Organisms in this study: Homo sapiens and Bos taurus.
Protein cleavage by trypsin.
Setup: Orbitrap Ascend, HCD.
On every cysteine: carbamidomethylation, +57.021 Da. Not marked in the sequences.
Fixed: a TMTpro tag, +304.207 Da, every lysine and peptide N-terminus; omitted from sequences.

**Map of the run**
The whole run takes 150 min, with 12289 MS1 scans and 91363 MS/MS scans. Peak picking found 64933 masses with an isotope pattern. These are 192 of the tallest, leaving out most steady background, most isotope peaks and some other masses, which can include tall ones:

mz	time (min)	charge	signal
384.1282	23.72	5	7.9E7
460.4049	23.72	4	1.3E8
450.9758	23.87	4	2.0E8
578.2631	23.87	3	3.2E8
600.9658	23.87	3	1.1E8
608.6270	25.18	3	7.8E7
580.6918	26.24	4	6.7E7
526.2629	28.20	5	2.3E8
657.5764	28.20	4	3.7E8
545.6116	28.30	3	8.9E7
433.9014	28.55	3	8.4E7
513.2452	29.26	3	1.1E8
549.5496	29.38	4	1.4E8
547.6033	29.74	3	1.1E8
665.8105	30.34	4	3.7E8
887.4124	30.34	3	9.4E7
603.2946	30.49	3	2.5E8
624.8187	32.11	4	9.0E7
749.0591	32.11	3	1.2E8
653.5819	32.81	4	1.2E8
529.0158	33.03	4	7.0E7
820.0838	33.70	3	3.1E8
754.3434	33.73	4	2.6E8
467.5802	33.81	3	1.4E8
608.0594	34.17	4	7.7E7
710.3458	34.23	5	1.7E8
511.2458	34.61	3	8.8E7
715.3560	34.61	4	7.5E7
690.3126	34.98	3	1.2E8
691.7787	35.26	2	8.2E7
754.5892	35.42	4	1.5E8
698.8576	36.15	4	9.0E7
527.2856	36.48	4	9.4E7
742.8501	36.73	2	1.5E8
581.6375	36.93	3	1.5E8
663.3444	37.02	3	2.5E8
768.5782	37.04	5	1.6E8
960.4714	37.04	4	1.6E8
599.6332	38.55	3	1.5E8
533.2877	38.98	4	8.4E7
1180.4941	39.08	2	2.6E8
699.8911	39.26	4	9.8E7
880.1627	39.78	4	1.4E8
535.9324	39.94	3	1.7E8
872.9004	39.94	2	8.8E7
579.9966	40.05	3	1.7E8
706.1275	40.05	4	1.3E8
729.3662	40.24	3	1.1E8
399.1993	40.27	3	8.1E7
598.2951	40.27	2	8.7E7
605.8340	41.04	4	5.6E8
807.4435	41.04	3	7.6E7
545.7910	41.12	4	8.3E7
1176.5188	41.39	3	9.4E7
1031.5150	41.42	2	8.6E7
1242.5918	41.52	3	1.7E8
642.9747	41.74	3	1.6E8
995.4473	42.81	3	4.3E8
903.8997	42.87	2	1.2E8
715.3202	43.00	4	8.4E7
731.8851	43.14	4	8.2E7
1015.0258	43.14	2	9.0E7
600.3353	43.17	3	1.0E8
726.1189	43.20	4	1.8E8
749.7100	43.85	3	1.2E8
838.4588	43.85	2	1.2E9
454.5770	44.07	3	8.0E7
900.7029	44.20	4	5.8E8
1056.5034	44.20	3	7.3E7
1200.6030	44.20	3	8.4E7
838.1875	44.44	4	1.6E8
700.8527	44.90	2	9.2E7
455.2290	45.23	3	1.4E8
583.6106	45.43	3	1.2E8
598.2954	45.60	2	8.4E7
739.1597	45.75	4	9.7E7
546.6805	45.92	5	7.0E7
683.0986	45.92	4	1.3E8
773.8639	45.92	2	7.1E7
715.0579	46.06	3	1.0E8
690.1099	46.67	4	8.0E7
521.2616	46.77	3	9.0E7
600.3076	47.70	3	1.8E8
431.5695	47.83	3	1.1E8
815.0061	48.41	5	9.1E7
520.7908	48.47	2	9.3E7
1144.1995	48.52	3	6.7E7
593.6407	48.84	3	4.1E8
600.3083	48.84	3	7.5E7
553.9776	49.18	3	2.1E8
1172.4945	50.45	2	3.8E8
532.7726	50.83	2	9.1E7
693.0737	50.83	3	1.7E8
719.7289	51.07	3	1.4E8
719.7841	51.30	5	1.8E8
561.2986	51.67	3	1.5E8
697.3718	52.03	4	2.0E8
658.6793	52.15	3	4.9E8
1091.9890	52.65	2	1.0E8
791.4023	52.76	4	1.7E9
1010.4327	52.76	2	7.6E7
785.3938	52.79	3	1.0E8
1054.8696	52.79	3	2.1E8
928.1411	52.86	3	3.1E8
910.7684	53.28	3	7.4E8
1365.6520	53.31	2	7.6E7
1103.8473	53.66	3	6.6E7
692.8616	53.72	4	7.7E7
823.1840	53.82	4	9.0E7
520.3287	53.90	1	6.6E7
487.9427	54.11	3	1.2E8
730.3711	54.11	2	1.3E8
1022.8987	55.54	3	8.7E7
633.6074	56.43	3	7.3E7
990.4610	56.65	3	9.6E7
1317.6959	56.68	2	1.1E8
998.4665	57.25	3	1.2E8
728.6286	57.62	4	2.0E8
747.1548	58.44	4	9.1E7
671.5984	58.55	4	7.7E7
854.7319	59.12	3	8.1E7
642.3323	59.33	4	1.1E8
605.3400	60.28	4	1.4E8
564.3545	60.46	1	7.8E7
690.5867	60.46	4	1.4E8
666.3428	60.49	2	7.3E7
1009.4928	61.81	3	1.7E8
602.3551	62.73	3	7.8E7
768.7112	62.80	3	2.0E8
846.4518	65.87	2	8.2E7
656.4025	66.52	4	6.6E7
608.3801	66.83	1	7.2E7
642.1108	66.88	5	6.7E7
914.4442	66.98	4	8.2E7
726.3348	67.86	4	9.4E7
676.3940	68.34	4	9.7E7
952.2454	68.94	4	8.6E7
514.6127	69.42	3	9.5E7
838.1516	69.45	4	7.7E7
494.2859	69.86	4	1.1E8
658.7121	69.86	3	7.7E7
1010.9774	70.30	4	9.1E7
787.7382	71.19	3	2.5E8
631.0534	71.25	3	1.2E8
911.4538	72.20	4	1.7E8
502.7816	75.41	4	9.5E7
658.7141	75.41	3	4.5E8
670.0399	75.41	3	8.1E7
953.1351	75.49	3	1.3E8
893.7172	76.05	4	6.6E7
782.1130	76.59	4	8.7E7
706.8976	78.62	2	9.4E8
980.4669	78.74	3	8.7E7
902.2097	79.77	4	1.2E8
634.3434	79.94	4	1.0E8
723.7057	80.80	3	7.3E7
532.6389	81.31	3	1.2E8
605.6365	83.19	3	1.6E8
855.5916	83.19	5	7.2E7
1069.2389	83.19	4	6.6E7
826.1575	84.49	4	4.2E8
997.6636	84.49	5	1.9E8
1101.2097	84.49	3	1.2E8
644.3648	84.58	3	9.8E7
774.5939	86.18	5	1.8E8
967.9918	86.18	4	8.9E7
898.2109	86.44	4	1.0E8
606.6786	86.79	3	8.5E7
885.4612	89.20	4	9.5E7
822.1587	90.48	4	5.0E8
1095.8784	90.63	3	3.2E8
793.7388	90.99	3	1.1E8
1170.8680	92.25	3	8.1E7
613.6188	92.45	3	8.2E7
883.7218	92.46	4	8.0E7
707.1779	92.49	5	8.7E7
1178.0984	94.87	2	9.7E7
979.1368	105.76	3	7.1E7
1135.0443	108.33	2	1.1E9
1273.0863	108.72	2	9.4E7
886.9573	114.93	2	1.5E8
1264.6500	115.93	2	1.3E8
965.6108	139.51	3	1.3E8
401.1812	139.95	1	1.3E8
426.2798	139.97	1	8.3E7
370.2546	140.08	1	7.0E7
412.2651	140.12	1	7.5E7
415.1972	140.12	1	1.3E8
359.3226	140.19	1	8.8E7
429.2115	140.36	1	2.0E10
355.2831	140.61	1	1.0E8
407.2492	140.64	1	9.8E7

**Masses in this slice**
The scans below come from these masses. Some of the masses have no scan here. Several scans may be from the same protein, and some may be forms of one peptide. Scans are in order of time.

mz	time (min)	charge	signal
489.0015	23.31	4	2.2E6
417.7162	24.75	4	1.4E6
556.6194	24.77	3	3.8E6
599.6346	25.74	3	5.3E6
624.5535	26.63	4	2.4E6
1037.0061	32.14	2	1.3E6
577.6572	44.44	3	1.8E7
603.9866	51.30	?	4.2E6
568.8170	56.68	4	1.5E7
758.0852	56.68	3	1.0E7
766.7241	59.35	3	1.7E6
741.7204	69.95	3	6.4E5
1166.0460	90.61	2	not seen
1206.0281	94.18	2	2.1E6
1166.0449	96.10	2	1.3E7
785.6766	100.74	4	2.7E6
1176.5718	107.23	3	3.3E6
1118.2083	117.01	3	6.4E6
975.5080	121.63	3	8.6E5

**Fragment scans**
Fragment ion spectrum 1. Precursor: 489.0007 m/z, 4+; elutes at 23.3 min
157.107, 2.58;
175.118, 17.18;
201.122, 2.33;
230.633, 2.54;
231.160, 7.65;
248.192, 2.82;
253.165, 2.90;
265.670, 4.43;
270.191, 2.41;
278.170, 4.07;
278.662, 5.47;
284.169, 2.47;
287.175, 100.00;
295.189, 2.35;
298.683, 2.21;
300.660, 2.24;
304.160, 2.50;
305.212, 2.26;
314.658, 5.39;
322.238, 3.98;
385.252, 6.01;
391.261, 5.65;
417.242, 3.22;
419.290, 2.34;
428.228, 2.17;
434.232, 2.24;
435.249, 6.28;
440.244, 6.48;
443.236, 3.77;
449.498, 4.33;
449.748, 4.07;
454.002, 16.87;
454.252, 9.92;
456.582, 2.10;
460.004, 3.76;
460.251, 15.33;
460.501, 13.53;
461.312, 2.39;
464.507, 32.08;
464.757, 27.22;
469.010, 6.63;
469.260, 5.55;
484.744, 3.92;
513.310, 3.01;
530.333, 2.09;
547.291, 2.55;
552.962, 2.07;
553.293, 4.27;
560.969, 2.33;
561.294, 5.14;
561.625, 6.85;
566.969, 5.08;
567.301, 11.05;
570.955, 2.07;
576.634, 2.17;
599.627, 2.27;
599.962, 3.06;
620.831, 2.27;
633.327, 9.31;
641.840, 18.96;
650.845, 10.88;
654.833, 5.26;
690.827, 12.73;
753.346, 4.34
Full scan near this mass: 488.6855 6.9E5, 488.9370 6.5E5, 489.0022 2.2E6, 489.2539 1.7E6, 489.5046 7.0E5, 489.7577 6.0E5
Interpreted peaks: 175.118 y1 | 304.160 y2 | 230.633 y3(2+) | 287.175 y4(2+) | 461.312 b1 | 231.160 b1(2+) | 314.658 b2(2+) | 690.827 b9(2+) | 157.107 y1-H2O | 443.236 y3-NH3 | 278.170 y4-H2O(2+) | 278.662 y4-NH3(2+) | 654.833 y11-NH3(2+) | 530.333 b2-H3PO4 | 265.670 b2-H3PO4(2+) | 641.840 b9-H3PO4(2+) | 464.507 precursor-H3PO4(4+) | 484.744 precursor-NH3(4+) | 270.191 int. LR | 305.212 tag ion | 464.757 precursor-H3PO4(4+) isotope
Possible sequences:
- RS[+79.9663]PERPTGDLRER	0.98
Protein: Zinc finger CCCH domain-containing protein 13 (ZC3H13, Q5T200)

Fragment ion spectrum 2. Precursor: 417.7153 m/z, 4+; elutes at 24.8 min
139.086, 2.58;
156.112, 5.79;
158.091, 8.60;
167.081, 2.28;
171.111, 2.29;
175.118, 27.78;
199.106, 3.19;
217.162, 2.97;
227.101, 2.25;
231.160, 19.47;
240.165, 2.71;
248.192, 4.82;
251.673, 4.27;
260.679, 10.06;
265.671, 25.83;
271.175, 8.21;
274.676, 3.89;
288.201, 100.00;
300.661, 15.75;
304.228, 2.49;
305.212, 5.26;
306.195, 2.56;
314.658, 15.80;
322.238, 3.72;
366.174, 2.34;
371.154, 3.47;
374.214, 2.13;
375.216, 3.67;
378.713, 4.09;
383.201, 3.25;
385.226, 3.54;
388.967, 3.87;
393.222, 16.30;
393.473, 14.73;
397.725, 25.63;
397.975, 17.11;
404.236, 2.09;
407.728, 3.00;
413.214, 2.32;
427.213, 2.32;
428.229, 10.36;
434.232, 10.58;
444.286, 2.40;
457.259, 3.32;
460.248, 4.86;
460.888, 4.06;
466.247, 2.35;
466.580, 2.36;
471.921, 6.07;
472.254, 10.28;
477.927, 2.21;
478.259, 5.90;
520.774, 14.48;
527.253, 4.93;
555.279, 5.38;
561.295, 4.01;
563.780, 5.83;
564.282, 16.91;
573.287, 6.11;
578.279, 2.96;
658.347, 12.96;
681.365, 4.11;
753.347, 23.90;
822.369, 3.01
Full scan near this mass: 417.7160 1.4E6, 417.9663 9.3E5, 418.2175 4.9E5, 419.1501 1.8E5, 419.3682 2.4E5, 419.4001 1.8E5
Relative to scan 1, this peptide measures about 285.14 Da lighter. The peaks in common include scan 1's b1(2+), b2(2+) and y1.
Interpreted peaks: 175.118 y1 | 288.201 y2 | 460.248 y4 | 561.295 y5 | 658.347 y6 | 407.728 y7(2+) | 520.774 y9(2+) | 231.160 b1(2+) | 314.658 b2(2+) | 460.888 b9(3+) | 158.091 y1-NH3 | 271.175 y2-NH3 | 555.279 y10-H3PO4(2+) | 265.671 b2-H3PO4(2+) | 378.713 b4-H3PO4(2+) | 393.222 precursor-H3PO4(4+) | 413.214 precursor-H2O(4+) | 171.111 int. PT-CO | 199.106 int. PT | 227.101 int. PE | 371.154 int. PTGD | 383.201 int. PER | 305.212 tag ion | 393.473 precursor-H3PO4(4+) isotope
Possible sequences:
- RS[+79.9663]PERPTGDLR	0.99
Protein: Zinc finger CCCH domain-containing protein 13 (ZC3H13, Q5T200)

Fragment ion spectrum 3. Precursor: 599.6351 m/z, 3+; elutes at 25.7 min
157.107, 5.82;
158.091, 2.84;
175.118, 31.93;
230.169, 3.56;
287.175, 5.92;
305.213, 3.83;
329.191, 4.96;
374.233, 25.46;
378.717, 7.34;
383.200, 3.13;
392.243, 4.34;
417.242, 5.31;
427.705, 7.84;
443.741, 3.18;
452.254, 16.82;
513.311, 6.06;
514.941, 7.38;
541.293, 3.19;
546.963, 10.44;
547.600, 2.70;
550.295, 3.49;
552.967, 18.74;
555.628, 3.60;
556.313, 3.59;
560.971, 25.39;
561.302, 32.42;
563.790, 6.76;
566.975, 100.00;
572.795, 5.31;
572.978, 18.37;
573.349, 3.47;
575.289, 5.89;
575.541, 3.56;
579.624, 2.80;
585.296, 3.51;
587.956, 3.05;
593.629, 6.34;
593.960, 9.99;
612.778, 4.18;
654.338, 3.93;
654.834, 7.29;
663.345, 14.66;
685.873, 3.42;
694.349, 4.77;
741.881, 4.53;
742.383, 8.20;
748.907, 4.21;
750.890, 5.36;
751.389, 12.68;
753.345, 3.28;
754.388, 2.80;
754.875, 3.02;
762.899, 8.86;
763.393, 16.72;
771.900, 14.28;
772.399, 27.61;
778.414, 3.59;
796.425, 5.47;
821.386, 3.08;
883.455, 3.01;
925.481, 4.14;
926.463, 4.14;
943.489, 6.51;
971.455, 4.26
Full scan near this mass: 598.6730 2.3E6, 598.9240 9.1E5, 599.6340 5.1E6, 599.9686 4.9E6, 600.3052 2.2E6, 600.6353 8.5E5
Relative to scan 1, the neutral mass is about 156.09 Da lighter. Shared peaks include scan 1's y1 and y4(2+). Moved by the same mass, divided by the ion's charge: that scan's b9(2+) to 612.778 (b8(2+) here).
Interpreted peaks: 175.118 y1 | 287.175 y4(2+) | 943.489 y8 | 550.295 y9(2+) | 663.345 y11(2+) | 427.705 b4(2+) | 612.778 b8(2+) | 157.107 y1-H2O | 158.091 y1-NH3 | 556.313 y4-NH3 | 925.481 y8-H2O | 926.463 y8-NH3 | 541.293 y9-H2O(2+) | 654.338 y11-H2O(2+) | 654.834 y11-NH3(2+) | 378.717 b4-H3PO4(2+) | 563.790 b8-H3PO4(2+) | 762.899 b11-H3PO4(2+) | 566.975 precursor-H3PO4(3+) | 593.629 precursor-H2O(3+) | 593.960 precursor-NH3(3+) | 383.200 int. PER | 305.213 tag ion
Possible sequences:
- S[+79.9663]PERPTGDLRER	0.90
Protein: Zinc finger CCCH domain-containing protein 13 (ZC3H13, Q5T200)

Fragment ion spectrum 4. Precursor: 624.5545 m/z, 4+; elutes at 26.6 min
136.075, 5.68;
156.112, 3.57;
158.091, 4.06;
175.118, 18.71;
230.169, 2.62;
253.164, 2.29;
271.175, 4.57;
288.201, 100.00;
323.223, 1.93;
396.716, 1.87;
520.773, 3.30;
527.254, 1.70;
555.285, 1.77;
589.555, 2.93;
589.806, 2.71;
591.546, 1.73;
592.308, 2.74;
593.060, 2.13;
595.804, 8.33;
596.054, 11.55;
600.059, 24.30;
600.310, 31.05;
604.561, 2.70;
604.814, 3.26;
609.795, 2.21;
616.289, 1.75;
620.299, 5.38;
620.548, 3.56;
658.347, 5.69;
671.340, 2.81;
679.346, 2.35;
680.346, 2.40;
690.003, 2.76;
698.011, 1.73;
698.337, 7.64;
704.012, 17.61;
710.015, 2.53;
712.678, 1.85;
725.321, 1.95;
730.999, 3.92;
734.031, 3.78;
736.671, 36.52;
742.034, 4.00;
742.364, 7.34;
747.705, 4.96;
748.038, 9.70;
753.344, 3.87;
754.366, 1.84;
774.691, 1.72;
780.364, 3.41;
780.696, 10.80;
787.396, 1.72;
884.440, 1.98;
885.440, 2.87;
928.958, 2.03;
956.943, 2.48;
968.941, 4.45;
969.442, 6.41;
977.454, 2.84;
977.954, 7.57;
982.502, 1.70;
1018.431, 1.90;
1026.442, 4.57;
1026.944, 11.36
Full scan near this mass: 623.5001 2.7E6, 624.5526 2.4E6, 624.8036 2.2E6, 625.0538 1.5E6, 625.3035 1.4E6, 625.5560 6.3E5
Against scan 2, this peptide measures about 827.36 Da heavier. Shared peaks include scan 2's y1, y2, y6 and y9(2+). Shifted by that mass, divided by the ion's charge: that scan's b9(3+) to 736.671 (b16(3+) here).
Interpreted peaks: 175.118 y1 | 288.201 y2 | 658.347 y6 | 520.773 y9(2+) | 736.671 b16(3+) | 158.091 y1-NH3 | 271.175 y2-NH3 | 555.285 y10-H3PO4(2+) | 679.346 b9-H3PO4(2+) | 600.059 precursor-H3PO4(4+) | 620.299 precursor-NH3(4+) | 136.075 immonium Y | 600.310 precursor-H3PO4(4+) isotope | 620.548 precursor-NH3(4+) isotope
Possible sequences:
- GYSSNYRRS[+79.9663]PERPTGDLR	0.75
- GYSS[+79.9663]NYRRSPERPTGDLR	0.05
- GYS[+79.9663]SNYRRSPERPTGDLR	0.05
Protein: Zinc finger CCCH domain-containing protein 13 (ZC3H13, Q5T200)

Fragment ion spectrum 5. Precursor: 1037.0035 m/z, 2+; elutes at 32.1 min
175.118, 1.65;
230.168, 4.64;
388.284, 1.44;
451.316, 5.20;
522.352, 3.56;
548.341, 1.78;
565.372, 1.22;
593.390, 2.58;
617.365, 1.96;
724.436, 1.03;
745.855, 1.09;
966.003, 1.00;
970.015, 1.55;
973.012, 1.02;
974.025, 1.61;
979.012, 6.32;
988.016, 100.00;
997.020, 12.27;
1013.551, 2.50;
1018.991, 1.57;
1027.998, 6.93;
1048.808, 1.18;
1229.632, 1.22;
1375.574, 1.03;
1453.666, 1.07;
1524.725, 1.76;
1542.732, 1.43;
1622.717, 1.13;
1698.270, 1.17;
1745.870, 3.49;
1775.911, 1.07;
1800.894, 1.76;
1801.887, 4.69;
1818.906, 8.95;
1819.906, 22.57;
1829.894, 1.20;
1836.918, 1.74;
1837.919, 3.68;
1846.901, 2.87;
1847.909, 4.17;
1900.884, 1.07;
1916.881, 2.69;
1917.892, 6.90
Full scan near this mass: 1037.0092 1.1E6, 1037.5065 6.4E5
Interpreted peaks: 451.316 y1 | 522.352 y2 | 593.390 y3 | 724.436 y4 | 1013.551 y7 | 1229.632 y9 | 548.341 b2 | 1622.717 b12 | 617.365 b3-H3PO4 | 1453.666 b11-H3PO4 | 1524.725 b12-H3PO4 | 988.016 precursor-H3PO4(2+) | 1027.998 precursor-H2O(2+)
Possible sequences:
- SRS[+79.9663]ESETSTMAAK	0.90
- S[+79.9663]RSESETSTMAAK	0.05
Protein: Protein ARK2N (ARK2N, Q96B23)

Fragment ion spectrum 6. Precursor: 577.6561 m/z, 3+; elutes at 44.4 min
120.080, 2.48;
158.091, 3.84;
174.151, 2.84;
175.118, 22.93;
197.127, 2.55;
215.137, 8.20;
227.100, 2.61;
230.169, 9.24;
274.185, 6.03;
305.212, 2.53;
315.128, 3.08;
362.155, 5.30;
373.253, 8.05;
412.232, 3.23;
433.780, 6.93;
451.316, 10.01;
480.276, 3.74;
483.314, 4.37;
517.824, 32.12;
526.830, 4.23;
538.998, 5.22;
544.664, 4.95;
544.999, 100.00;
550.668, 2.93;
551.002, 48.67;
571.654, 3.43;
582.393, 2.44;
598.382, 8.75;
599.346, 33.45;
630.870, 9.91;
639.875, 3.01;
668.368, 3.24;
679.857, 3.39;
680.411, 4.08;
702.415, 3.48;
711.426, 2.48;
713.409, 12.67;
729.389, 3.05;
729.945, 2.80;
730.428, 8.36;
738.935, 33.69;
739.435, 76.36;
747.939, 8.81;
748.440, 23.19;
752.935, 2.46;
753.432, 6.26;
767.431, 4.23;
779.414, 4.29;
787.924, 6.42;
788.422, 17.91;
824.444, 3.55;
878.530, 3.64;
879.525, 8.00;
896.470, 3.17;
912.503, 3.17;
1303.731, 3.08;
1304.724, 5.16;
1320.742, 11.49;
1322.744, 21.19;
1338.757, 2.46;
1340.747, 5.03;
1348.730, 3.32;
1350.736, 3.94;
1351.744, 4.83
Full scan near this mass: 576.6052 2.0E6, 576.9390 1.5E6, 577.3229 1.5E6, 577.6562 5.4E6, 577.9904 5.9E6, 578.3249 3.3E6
Interpreted peaks: 175.118 y1 | 274.185 y2 | 373.253 y3 | 599.346 y5 | 433.780 b2(2+) | 483.314 b3(2+) | 679.857 b6(2+) | 729.389 b7(2+) | 158.091 y1-NH3 | 668.368 y6-H3PO4 | 767.431 y7-H3PO4 | 896.470 y8-H3PO4 | 517.824 b4-H3PO4(2+) | 630.870 b6-H3PO4(2+) | 680.411 b7-H3PO4(2+) | 729.945 b8-H3PO4(2+) | 544.999 precursor-H3PO4(3+) | 571.654 precursor-H2O(3+) | 305.212 tag ion
Possible sequences:
- KEVS[+79.9663]PEVVR	0.99
Protein: Zinc finger CCCH domain-containing protein 13 (ZC3H13, Q5T200)

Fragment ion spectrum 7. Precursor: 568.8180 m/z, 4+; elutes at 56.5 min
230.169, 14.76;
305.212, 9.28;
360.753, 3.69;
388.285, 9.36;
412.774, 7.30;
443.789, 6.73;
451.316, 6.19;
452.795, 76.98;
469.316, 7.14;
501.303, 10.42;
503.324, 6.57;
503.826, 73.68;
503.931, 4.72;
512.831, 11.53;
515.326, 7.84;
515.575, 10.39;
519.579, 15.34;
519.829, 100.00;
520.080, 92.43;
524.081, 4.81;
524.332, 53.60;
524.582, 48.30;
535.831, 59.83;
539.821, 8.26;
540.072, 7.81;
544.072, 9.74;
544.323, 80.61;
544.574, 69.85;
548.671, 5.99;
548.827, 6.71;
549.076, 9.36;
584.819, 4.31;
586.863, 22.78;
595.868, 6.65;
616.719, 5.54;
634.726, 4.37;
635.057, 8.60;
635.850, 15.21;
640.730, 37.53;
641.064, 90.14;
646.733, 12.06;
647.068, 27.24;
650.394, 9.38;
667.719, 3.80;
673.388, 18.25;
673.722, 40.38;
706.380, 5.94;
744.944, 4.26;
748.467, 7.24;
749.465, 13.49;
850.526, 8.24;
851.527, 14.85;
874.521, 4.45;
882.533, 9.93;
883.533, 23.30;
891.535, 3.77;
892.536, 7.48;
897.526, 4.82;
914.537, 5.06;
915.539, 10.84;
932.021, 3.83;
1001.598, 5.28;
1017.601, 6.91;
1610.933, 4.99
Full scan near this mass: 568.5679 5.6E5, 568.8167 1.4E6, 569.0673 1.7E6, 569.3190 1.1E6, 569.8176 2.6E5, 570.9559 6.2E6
Interpreted peaks: 451.316 y1 | 360.753 y3(2+) | 452.795 y5(2+) | 584.819 y7(2+) | 412.774 b2(2+) | 469.316 b3(2+) | 443.789 y5-H2O(2+) | 535.831 y7-H3PO4(2+) | 503.826 b4-H3PO4(2+) | 635.850 b6-H3PO4(2+) | 544.323 precursor-H3PO4(4+) | 305.212 tag ion | 544.574 precursor-H3PO4(4+) isotope
Possible sequences:
- SKLS[+79.9663]PS[+79.9663]PSLRK	0.95
Protein: Zinc finger CCCH domain-containing protein 13 (ZC3H13, Q5T200)

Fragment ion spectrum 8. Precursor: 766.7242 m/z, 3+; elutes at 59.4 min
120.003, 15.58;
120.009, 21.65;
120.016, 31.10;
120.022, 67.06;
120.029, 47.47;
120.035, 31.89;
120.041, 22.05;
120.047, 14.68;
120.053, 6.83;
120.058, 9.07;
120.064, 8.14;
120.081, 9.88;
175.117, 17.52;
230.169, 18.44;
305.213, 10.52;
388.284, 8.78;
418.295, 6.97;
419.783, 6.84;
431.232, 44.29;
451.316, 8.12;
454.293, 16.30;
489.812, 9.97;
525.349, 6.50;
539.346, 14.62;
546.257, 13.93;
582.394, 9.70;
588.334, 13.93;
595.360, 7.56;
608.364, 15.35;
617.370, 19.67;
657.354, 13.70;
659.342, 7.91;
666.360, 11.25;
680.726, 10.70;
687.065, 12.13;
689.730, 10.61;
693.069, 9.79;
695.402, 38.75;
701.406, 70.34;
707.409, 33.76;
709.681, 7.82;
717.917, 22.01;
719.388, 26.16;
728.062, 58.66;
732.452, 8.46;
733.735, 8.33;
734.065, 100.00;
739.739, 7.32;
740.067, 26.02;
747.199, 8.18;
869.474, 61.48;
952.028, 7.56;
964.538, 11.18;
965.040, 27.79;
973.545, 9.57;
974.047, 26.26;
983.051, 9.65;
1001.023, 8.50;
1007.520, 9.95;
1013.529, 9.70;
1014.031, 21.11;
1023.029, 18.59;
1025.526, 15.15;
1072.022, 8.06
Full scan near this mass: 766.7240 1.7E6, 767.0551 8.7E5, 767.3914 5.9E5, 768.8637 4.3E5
Interpreted peaks: 175.117 y1 | 431.232 y3 | 546.257 y4 | 659.342 y5 | 869.474 y7 | 419.783 b2(2+) | 588.334 b5(2+) | 1025.526 y9-H3PO4 | 454.293 b3-H3PO4(2+) | 489.812 b4-H3PO4(2+) | 539.346 b5-H3PO4(2+) | 666.360 b7-H3PO4(2+) | 1013.529 b13-H3PO4(2+) | 734.065 precursor-H3PO4(3+) | 305.213 tag ion | 1014.031 b13-H3PO4(2+) isotope
Possible sequences:
- KTS[+79.9663]AVSS[+79.9663]PLLDQQR	0.80
- KTS[+79.9663]AVS[+79.9663]SPLLDQQR	0.15
Protein: Zinc finger CCCH domain-containing protein 13 (ZC3H13, Q5T200)

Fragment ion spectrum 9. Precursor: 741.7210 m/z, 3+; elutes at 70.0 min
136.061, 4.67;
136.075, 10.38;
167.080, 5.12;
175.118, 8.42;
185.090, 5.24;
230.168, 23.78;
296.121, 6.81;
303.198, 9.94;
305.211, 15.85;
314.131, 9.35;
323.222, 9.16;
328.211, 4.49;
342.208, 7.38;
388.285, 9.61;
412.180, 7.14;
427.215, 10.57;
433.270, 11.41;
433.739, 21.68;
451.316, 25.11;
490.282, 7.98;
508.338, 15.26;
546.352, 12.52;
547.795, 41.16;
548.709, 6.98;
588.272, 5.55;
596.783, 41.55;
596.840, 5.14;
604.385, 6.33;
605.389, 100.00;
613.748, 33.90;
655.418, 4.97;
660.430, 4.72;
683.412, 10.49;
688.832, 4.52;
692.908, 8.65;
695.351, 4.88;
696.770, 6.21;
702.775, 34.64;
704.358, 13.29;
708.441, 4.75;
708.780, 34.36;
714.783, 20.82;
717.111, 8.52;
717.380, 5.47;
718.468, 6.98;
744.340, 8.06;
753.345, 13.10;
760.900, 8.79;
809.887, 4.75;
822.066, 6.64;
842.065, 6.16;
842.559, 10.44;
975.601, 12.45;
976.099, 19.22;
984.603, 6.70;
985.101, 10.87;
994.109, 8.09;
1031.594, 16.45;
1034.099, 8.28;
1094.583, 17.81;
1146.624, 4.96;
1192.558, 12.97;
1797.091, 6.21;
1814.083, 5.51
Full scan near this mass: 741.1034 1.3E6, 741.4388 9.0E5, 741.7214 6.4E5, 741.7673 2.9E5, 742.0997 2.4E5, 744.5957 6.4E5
Interpreted peaks: 451.316 y1 | 508.338 y2 | 605.389 y3 | 303.198 y3(2+) | 718.468 y4 | 1031.594 y7 | 1146.624 y8 | 433.270 b1 | 546.352 b2 | 683.412 b3 | 342.208 b3(2+) | 1192.558 b7 | 596.783 b7(2+) | 753.345 b10(2+) | 809.887 b11(2+) | 433.739 b5-H3PO4(2+) | 490.282 b6-H3PO4(2+) | 1094.583 b7-H3PO4 | 547.795 b7-H3PO4(2+) | 588.272 b7-NH3(2+) | 704.358 b10-H3PO4(2+) | 744.340 b10-H2O(2+) | 760.900 b11-H3PO4(2+) | 655.418 a3 | 167.080 int. PS-H2O | 185.090 int. PS | 296.121 int. PSE-H2O | 314.131 int. PSE | 427.215 int. PSEL | 305.211 tag ion
Possible sequences:
- QLHNS[+79.9663]LDPSELPGK	0.99
Protein: Leucine zipper protein 1 (LUZP1, Q86V48)

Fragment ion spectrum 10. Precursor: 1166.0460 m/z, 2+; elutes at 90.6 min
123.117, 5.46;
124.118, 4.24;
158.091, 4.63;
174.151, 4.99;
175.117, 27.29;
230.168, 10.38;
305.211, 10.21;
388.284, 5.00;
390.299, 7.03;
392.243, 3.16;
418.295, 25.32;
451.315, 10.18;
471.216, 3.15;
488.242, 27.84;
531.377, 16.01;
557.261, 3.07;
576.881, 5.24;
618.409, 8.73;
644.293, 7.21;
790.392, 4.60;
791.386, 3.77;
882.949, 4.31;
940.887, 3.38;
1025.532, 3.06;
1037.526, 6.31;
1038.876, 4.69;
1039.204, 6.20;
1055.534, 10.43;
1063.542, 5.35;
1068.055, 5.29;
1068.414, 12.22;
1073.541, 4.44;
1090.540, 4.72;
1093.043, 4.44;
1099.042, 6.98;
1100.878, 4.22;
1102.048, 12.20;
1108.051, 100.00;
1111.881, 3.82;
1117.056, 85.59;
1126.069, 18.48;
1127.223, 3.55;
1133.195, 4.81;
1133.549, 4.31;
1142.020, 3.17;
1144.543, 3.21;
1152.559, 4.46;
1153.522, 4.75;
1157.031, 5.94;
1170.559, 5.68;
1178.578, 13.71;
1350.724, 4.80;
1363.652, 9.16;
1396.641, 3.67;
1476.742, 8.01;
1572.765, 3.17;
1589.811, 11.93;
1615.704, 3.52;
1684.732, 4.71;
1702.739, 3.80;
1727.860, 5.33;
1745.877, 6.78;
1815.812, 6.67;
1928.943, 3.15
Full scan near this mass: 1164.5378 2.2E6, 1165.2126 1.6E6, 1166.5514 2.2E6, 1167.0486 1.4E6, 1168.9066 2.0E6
Interpreted peaks: 175.117 y1 | 488.242 y4 | 1153.522 y10 | 418.295 b1 | 531.377 b2 | 618.409 b3 | 1063.542 b7 | 1178.578 b8 | 1363.652 b10 | 1476.742 b11 | 1589.811 b12 | 158.091 y1-NH3 | 471.216 y4-NH3 | 557.261 y5-H3PO4 | 644.293 y6-H3PO4 | 1055.534 y10-H3PO4 | 1170.559 y11-H3PO4 | 1615.704 y15-H3PO4 | 1702.739 y16-H3PO4 | 1815.812 y17-H3PO4 | 1745.877 b14-H3PO4 | 390.299 a1 | 1117.056 precursor-H3PO4(2+) | 1157.031 precursor-H2O(2+) | 305.211 tag ion
Possible sequences:
- LLSSNEDDANILSS[+79.9663]PTDR	0.95
Protein: Mediator of RNA polymerase II transcription subunit 24 (MED24, O75448)

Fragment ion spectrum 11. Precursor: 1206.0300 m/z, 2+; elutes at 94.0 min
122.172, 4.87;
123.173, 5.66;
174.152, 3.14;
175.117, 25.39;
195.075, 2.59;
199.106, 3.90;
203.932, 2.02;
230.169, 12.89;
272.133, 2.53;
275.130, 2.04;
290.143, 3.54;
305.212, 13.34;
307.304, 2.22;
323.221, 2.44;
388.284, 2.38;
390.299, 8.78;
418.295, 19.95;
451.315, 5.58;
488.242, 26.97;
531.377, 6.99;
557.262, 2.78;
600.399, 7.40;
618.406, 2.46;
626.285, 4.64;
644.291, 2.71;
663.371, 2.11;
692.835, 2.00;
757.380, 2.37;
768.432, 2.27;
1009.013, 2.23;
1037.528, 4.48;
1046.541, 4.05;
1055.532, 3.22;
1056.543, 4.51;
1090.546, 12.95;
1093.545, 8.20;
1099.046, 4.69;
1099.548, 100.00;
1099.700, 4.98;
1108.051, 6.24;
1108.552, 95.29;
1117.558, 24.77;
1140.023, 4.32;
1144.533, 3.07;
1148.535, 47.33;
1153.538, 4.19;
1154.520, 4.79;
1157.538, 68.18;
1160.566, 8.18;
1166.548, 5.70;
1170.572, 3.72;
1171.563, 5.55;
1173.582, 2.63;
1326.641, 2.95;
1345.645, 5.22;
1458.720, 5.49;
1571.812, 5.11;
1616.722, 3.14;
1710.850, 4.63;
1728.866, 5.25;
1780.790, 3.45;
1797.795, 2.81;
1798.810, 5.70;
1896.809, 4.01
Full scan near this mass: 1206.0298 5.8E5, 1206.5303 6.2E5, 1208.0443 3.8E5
Relative to scan 10, this peptide measures about 79.97 Da heavier. Recurring here: that scan's b1, b2, b3, y1 and y4.
Interpreted peaks: 175.117 y1 | 290.143 y2 | 488.242 y4 | 418.295 b1 | 531.377 b2 | 618.406 b3 | 272.133 y2-H2O | 557.262 y5-H3PO4 | 644.291 y6-H3PO4 | 757.380 y7-H3PO4 | 1055.532 y10-H3PO4 | 1170.572 y11-H3PO4 | 600.399 b3-H2O | 1160.566 b8-H3PO4 | 1345.645 b10-H3PO4 | 1458.720 b11-H3PO4 | 1571.812 b12-H3PO4 | 390.299 a1 | 305.212 tag ion
Possible sequences:
- LLSS[+79.9663]NEDDANILSS[+79.9663]PTDR	0.75
- LLS[+79.9663]SNEDDANILSS[+79.9663]PTDR	0.20
Protein: Mediator of RNA polymerase II transcription subunit 24 (MED24, O75448)

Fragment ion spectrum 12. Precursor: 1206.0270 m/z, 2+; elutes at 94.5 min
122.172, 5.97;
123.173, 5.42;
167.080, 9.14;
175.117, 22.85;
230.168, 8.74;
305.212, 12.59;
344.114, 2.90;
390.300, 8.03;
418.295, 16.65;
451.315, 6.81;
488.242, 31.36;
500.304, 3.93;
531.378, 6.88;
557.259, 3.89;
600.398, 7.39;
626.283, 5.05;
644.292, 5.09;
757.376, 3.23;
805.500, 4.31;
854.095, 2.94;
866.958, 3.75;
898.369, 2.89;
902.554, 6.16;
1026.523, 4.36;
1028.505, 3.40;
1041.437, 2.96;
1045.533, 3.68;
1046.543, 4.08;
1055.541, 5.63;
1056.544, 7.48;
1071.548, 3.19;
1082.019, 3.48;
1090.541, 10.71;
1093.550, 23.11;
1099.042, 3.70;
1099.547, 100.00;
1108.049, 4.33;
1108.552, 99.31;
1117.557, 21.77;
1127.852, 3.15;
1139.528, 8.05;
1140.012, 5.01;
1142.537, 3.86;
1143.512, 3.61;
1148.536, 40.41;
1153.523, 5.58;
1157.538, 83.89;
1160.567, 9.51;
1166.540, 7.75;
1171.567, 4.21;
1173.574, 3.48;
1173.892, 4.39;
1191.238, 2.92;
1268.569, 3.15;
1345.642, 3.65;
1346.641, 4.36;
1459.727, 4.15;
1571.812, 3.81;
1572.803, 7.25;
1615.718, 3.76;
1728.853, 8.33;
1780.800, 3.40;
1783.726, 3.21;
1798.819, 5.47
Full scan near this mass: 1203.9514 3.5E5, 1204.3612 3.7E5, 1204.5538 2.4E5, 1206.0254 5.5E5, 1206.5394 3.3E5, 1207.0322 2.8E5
Compared with scan 10, the neutral mass is about 79.96 Da heavier. Recurring here: that scan's b1, b2, y1, y4 and y10. Moved by the same mass: that scan's b7 to 1143.512.
Interpreted peaks: 175.117 y1 | 488.242 y4 | 1153.523 y10 | 418.295 b1 | 531.378 b2 | 1028.505 b6 | 1143.512 b7 | 557.259 y5-H3PO4 | 644.292 y6-H3PO4 | 757.376 y7-H3PO4 | 1055.541 y10-H3PO4 | 1615.718 y15-H3PO4 | 600.398 b3-H3PO4 | 1045.533 b7-H3PO4 | 1160.567 b8-H3PO4 | 1345.642 b10-H3PO4 | 1571.812 b12-H3PO4 | 390.300 a1 | 305.212 tag ion | 1046.543 b7-H3PO4 isotope | 1346.641 b10-H3PO4 isotope
Possible sequences:
- LLS[+79.9663]SNEDDANILSS[+79.9663]PTDR	0.90
Protein: Mediator of RNA polymerase II transcription subunit 24 (MED24, O75448)

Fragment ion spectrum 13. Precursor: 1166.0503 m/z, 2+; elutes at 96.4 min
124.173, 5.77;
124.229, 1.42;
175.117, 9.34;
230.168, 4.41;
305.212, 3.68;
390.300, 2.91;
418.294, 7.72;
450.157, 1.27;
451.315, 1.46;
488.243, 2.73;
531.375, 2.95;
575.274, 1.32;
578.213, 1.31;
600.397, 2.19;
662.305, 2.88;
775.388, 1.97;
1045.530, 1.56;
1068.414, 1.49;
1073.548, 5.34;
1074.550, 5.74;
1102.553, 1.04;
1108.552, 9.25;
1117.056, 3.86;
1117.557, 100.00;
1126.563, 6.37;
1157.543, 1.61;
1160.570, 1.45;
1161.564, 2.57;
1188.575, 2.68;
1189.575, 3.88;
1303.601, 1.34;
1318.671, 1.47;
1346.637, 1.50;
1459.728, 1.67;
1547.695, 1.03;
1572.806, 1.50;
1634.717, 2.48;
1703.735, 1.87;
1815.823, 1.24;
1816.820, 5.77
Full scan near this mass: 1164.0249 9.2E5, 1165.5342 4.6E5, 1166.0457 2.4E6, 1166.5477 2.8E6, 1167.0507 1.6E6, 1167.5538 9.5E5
Same precursor as scan 10, but 6 min later. A modification may sit on another residue here, which would move the fragments between the two sites. Recurring here: scan 10's b1, b2, y1 and y4.
Interpreted peaks: 175.117 y1 | 488.243 y4 | 575.274 y5 | 662.305 y6 | 775.388 y7 | 1073.548 y10 | 1188.575 y11 | 1303.601 y12 | 418.294 b1 | 531.375 b2 | 1815.823 y17-H3PO4 | 600.397 b3-H3PO4 | 1045.530 b7-H3PO4 | 1160.570 b8-H3PO4 | 390.300 a1 | 1117.056 precursor-H3PO4(2+) | 1157.543 precursor-NH3(2+) | 305.212 tag ion | 1074.550 y10 isotope | 1189.575 y11 isotope
Possible sequences:
- LLS[+79.9663]SNEDDANILSSPTDR	0.70
- LLSS[+79.9663]NEDDANILSSPTDR	0.30
Protein: Mediator of RNA polymerase II transcription subunit 24 (MED24, O75448)

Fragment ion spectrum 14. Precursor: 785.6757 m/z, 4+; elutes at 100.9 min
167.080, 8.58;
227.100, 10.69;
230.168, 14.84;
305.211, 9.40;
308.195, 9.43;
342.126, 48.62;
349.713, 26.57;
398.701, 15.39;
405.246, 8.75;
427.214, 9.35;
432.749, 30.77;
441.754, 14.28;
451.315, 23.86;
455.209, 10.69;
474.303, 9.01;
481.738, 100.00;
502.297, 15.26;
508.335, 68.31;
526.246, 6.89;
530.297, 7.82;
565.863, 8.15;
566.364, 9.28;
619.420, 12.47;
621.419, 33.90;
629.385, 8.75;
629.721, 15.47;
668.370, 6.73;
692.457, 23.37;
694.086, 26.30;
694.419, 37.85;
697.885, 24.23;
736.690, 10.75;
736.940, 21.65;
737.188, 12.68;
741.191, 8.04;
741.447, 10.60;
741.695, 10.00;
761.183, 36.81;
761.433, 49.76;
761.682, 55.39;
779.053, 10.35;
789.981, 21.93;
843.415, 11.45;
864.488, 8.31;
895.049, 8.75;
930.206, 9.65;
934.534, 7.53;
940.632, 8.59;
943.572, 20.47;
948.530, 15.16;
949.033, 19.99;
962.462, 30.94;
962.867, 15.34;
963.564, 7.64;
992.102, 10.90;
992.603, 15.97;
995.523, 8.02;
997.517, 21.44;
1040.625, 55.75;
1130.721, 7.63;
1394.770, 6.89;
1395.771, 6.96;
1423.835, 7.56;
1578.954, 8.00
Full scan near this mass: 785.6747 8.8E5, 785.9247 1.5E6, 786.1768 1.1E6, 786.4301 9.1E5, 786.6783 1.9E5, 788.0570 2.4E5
Interpreted peaks: 451.315 y1 | 940.632 y3 | 619.420 y6(2+) | 1578.954 y9 | 789.981 y9(2+) | 895.049 y11(2+) | 943.572 y12(2+) | 629.385 y12(3+) | 992.102 y13(2+) | 1040.625 y14(2+) | 694.086 y14(3+) | 308.195 b3(2+) | 398.701 b4(2+) | 349.713 b4-H3PO4(2+) | 962.462 b6-H3PO4 | 481.738 b6-H3PO4(2+) | 761.183 precursor-H3PO4(4+) | 342.126 int. PED | 405.246 int. PPPI | 455.209 int. IPED | 502.297 int. PPPPI | 526.246 int. PEDIA | 305.211 tag ion | 629.721 y12(3+) isotope | 694.419 y14(3+) isotope | 761.433 precursor-H3PO4(4+) isotope | 761.682 precursor-H3PO4(4+) 2nd isotope | 992.603 y13(2+) isotope
Possible sequences:
- GPRT[+79.9663]PS[+79.9663]PPPPIPEDIALGKK	0.98
Protein: Zinc finger CCCH domain-containing protein 13 (ZC3H13, Q5T200)

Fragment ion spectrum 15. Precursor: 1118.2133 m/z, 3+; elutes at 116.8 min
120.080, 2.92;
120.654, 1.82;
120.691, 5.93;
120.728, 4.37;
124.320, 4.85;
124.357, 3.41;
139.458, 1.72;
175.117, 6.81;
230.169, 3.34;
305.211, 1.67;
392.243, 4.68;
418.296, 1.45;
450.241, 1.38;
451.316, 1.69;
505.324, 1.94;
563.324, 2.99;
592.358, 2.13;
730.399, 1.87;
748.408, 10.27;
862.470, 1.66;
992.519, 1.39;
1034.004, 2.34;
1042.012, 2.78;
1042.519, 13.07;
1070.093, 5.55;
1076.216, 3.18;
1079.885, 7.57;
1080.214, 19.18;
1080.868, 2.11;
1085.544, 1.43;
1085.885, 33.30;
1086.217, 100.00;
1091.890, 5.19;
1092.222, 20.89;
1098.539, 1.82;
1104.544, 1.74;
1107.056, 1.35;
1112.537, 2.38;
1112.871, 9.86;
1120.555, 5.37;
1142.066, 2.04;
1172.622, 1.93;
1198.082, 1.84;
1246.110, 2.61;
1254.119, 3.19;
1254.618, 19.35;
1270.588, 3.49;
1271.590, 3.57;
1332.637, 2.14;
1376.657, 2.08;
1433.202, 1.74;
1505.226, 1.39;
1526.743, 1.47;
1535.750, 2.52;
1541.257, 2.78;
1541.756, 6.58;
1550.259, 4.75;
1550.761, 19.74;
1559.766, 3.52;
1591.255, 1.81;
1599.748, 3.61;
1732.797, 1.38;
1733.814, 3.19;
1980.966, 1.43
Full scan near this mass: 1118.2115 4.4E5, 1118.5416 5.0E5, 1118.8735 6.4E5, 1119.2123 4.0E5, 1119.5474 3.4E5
Interpreted peaks: 175.117 y1 | 450.241 y3 | 563.324 y4 | 862.470 y7 | 1120.555 y9 | 1042.012 y18(2+) | 1254.119 y22(2+) | 392.243 b1 | 505.324 b2 | 592.358 b3 | 1270.588 b9 | 748.408 b5-H3PO4 | 1172.622 b9-H3PO4 | 1085.544 precursor-H3PO4(3+) | 1112.537 precursor-NH3(3+) | 120.080 immonium F | 305.211 tag ion | 1271.590 b9 isotope
Possible sequences:
- SLSSS[+79.9663]PQAQPPRPAELSDEEVAELFQR	0.70
- SLSS[+79.9663]SPQAQPPRPAELSDEEVAELFQR	0.15
Protein: GRIP1-associated protein 1 (GRIPAP1, Q4V328)

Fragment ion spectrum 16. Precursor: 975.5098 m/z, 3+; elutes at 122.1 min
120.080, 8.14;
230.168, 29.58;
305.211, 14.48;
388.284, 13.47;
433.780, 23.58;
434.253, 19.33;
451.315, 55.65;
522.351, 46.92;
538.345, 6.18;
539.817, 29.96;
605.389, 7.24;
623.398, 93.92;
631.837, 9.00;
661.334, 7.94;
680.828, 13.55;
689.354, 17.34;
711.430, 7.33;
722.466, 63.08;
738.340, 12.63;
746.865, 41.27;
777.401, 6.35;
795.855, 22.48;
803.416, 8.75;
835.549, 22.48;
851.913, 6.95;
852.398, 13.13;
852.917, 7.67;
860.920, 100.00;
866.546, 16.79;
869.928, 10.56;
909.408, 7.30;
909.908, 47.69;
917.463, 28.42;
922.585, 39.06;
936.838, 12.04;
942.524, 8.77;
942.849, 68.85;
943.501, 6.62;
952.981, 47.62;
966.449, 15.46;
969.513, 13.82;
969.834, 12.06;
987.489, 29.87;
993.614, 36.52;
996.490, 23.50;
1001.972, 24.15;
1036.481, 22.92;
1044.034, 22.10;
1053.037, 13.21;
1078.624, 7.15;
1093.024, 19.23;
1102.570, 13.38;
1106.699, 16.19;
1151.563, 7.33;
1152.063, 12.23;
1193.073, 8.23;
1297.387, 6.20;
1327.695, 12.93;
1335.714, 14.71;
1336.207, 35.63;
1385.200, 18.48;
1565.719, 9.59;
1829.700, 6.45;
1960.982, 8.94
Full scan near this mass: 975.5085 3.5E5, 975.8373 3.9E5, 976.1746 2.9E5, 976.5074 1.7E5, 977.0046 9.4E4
Interpreted peaks: 451.315 y1 | 522.351 y2 | 623.398 y3 | 722.466 y4 | 835.549 y5 | 922.585 y6 | 993.614 y7 | 1106.699 y8 | 434.253 b1 | 866.546 b2 | 433.780 b2(2+) | 1078.624 b4 | 539.817 b4(2+) | 680.828 b6(2+) | 738.340 b7(2+) | 795.855 b8(2+) | 852.398 b9(2+) | 909.908 b10(2+) | 966.449 b11(2+) | 1001.972 b12(2+) | 1151.563 b15(2+) | 605.389 y3-H2O | 1960.982 y16-H3PO4 | 631.837 b6-H3PO4(2+) | 689.354 b7-H3PO4(2+) | 746.865 b8-H3PO4(2+) | 860.920 b10-H3PO4(2+) | 917.463 b11-H3PO4(2+) | 952.981 b12-H3PO4(2+) | 996.490 b13-H3PO4(2+) | 1036.481 b13-H2O(2+) | 1053.037 b14-H3PO4(2+) | 1093.024 b14-H2O(2+) | 1102.570 b15-H3PO4(2+) | 1193.073 b16-H2O(2+) | 942.849 precursor-H3PO4(3+) | 969.834 precursor-NH3(3+) | 305.211 tag ion | 1152.063 b15(2+) isotope
Possible sequences:
- EKPDS[+79.9663]DDDLDIASLVTAK	0.99
Protein: Leucine zipper protein 1 (LUZP1, Q86V48)

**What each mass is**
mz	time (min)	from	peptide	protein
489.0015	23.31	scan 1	RS[+79.9663]PERPTGDLRER	ZC3H13
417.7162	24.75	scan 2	RS[+79.9663]PERPTGDLR	ZC3H13
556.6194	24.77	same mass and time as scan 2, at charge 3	RS[+79.9663]PERPTGDLR	ZC3H13
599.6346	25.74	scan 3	S[+79.9663]PERPTGDLRER	ZC3H13
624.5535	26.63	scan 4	GYSSNYRRS[+79.9663]PERPTGDLR (site uncertain)	ZC3H13
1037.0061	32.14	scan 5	SRS[+79.9663]ESETSTMAAK (site uncertain)	ARK2N
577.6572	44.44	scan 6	KEVS[+79.9663]PEVVR	ZC3H13
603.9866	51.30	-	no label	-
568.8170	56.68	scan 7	SKLS[+79.9663]PS[+79.9663]PSLRK	ZC3H13
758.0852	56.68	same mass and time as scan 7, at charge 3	SKLS[+79.9663]PS[+79.9663]PSLRK	ZC3H13
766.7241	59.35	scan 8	KTS[+79.9663]AVSS[+79.9663]PLLDQQR (site uncertain)	ZC3H13
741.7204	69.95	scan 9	QLHNS[+79.9663]LDPSELPGK	LUZP1
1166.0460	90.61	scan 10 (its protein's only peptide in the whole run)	LLSSNEDDANILSS[+79.9663]PTDR	MED24 (rests on one peptide)
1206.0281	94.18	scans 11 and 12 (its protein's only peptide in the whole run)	LLS[+79.9663]SNEDDANILSS[+79.9663]PTDR	MED24 (rests on one peptide)
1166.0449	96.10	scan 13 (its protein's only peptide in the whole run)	LLS[+79.9663]SNEDDANILSSPTDR (site uncertain)	MED24 (rests on one peptide)
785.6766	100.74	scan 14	GPRT[+79.9663]PS[+79.9663]PPPPIPEDIALGKK	ZC3H13
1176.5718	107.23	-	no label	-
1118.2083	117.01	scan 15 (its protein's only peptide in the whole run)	SLSSS[+79.9663]PQAQPPRPAELSDEEVAELFQR (site uncertain)	GRIPAP1 (rests on one peptide)
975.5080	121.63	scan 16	EKPDS[+79.9663]DDDLDIASLVTAK	LUZP1

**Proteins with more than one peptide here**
- Scans 1, 2, 3, 4, 6, 7, 8 and 14: 8 peptides of Zinc finger CCCH domain-containing protein 13 (ZC3H13, Q5T200). These scans cover residues 69-88, 195-214, 236-249 and 260-279 of its 1668 residues.
- Scans 9 and 16: 2 peptides of Leucine zipper protein 1 (LUZP1, Q86V48). These scans cover residues 655-672 and 1038-1051 of its 1076 residues.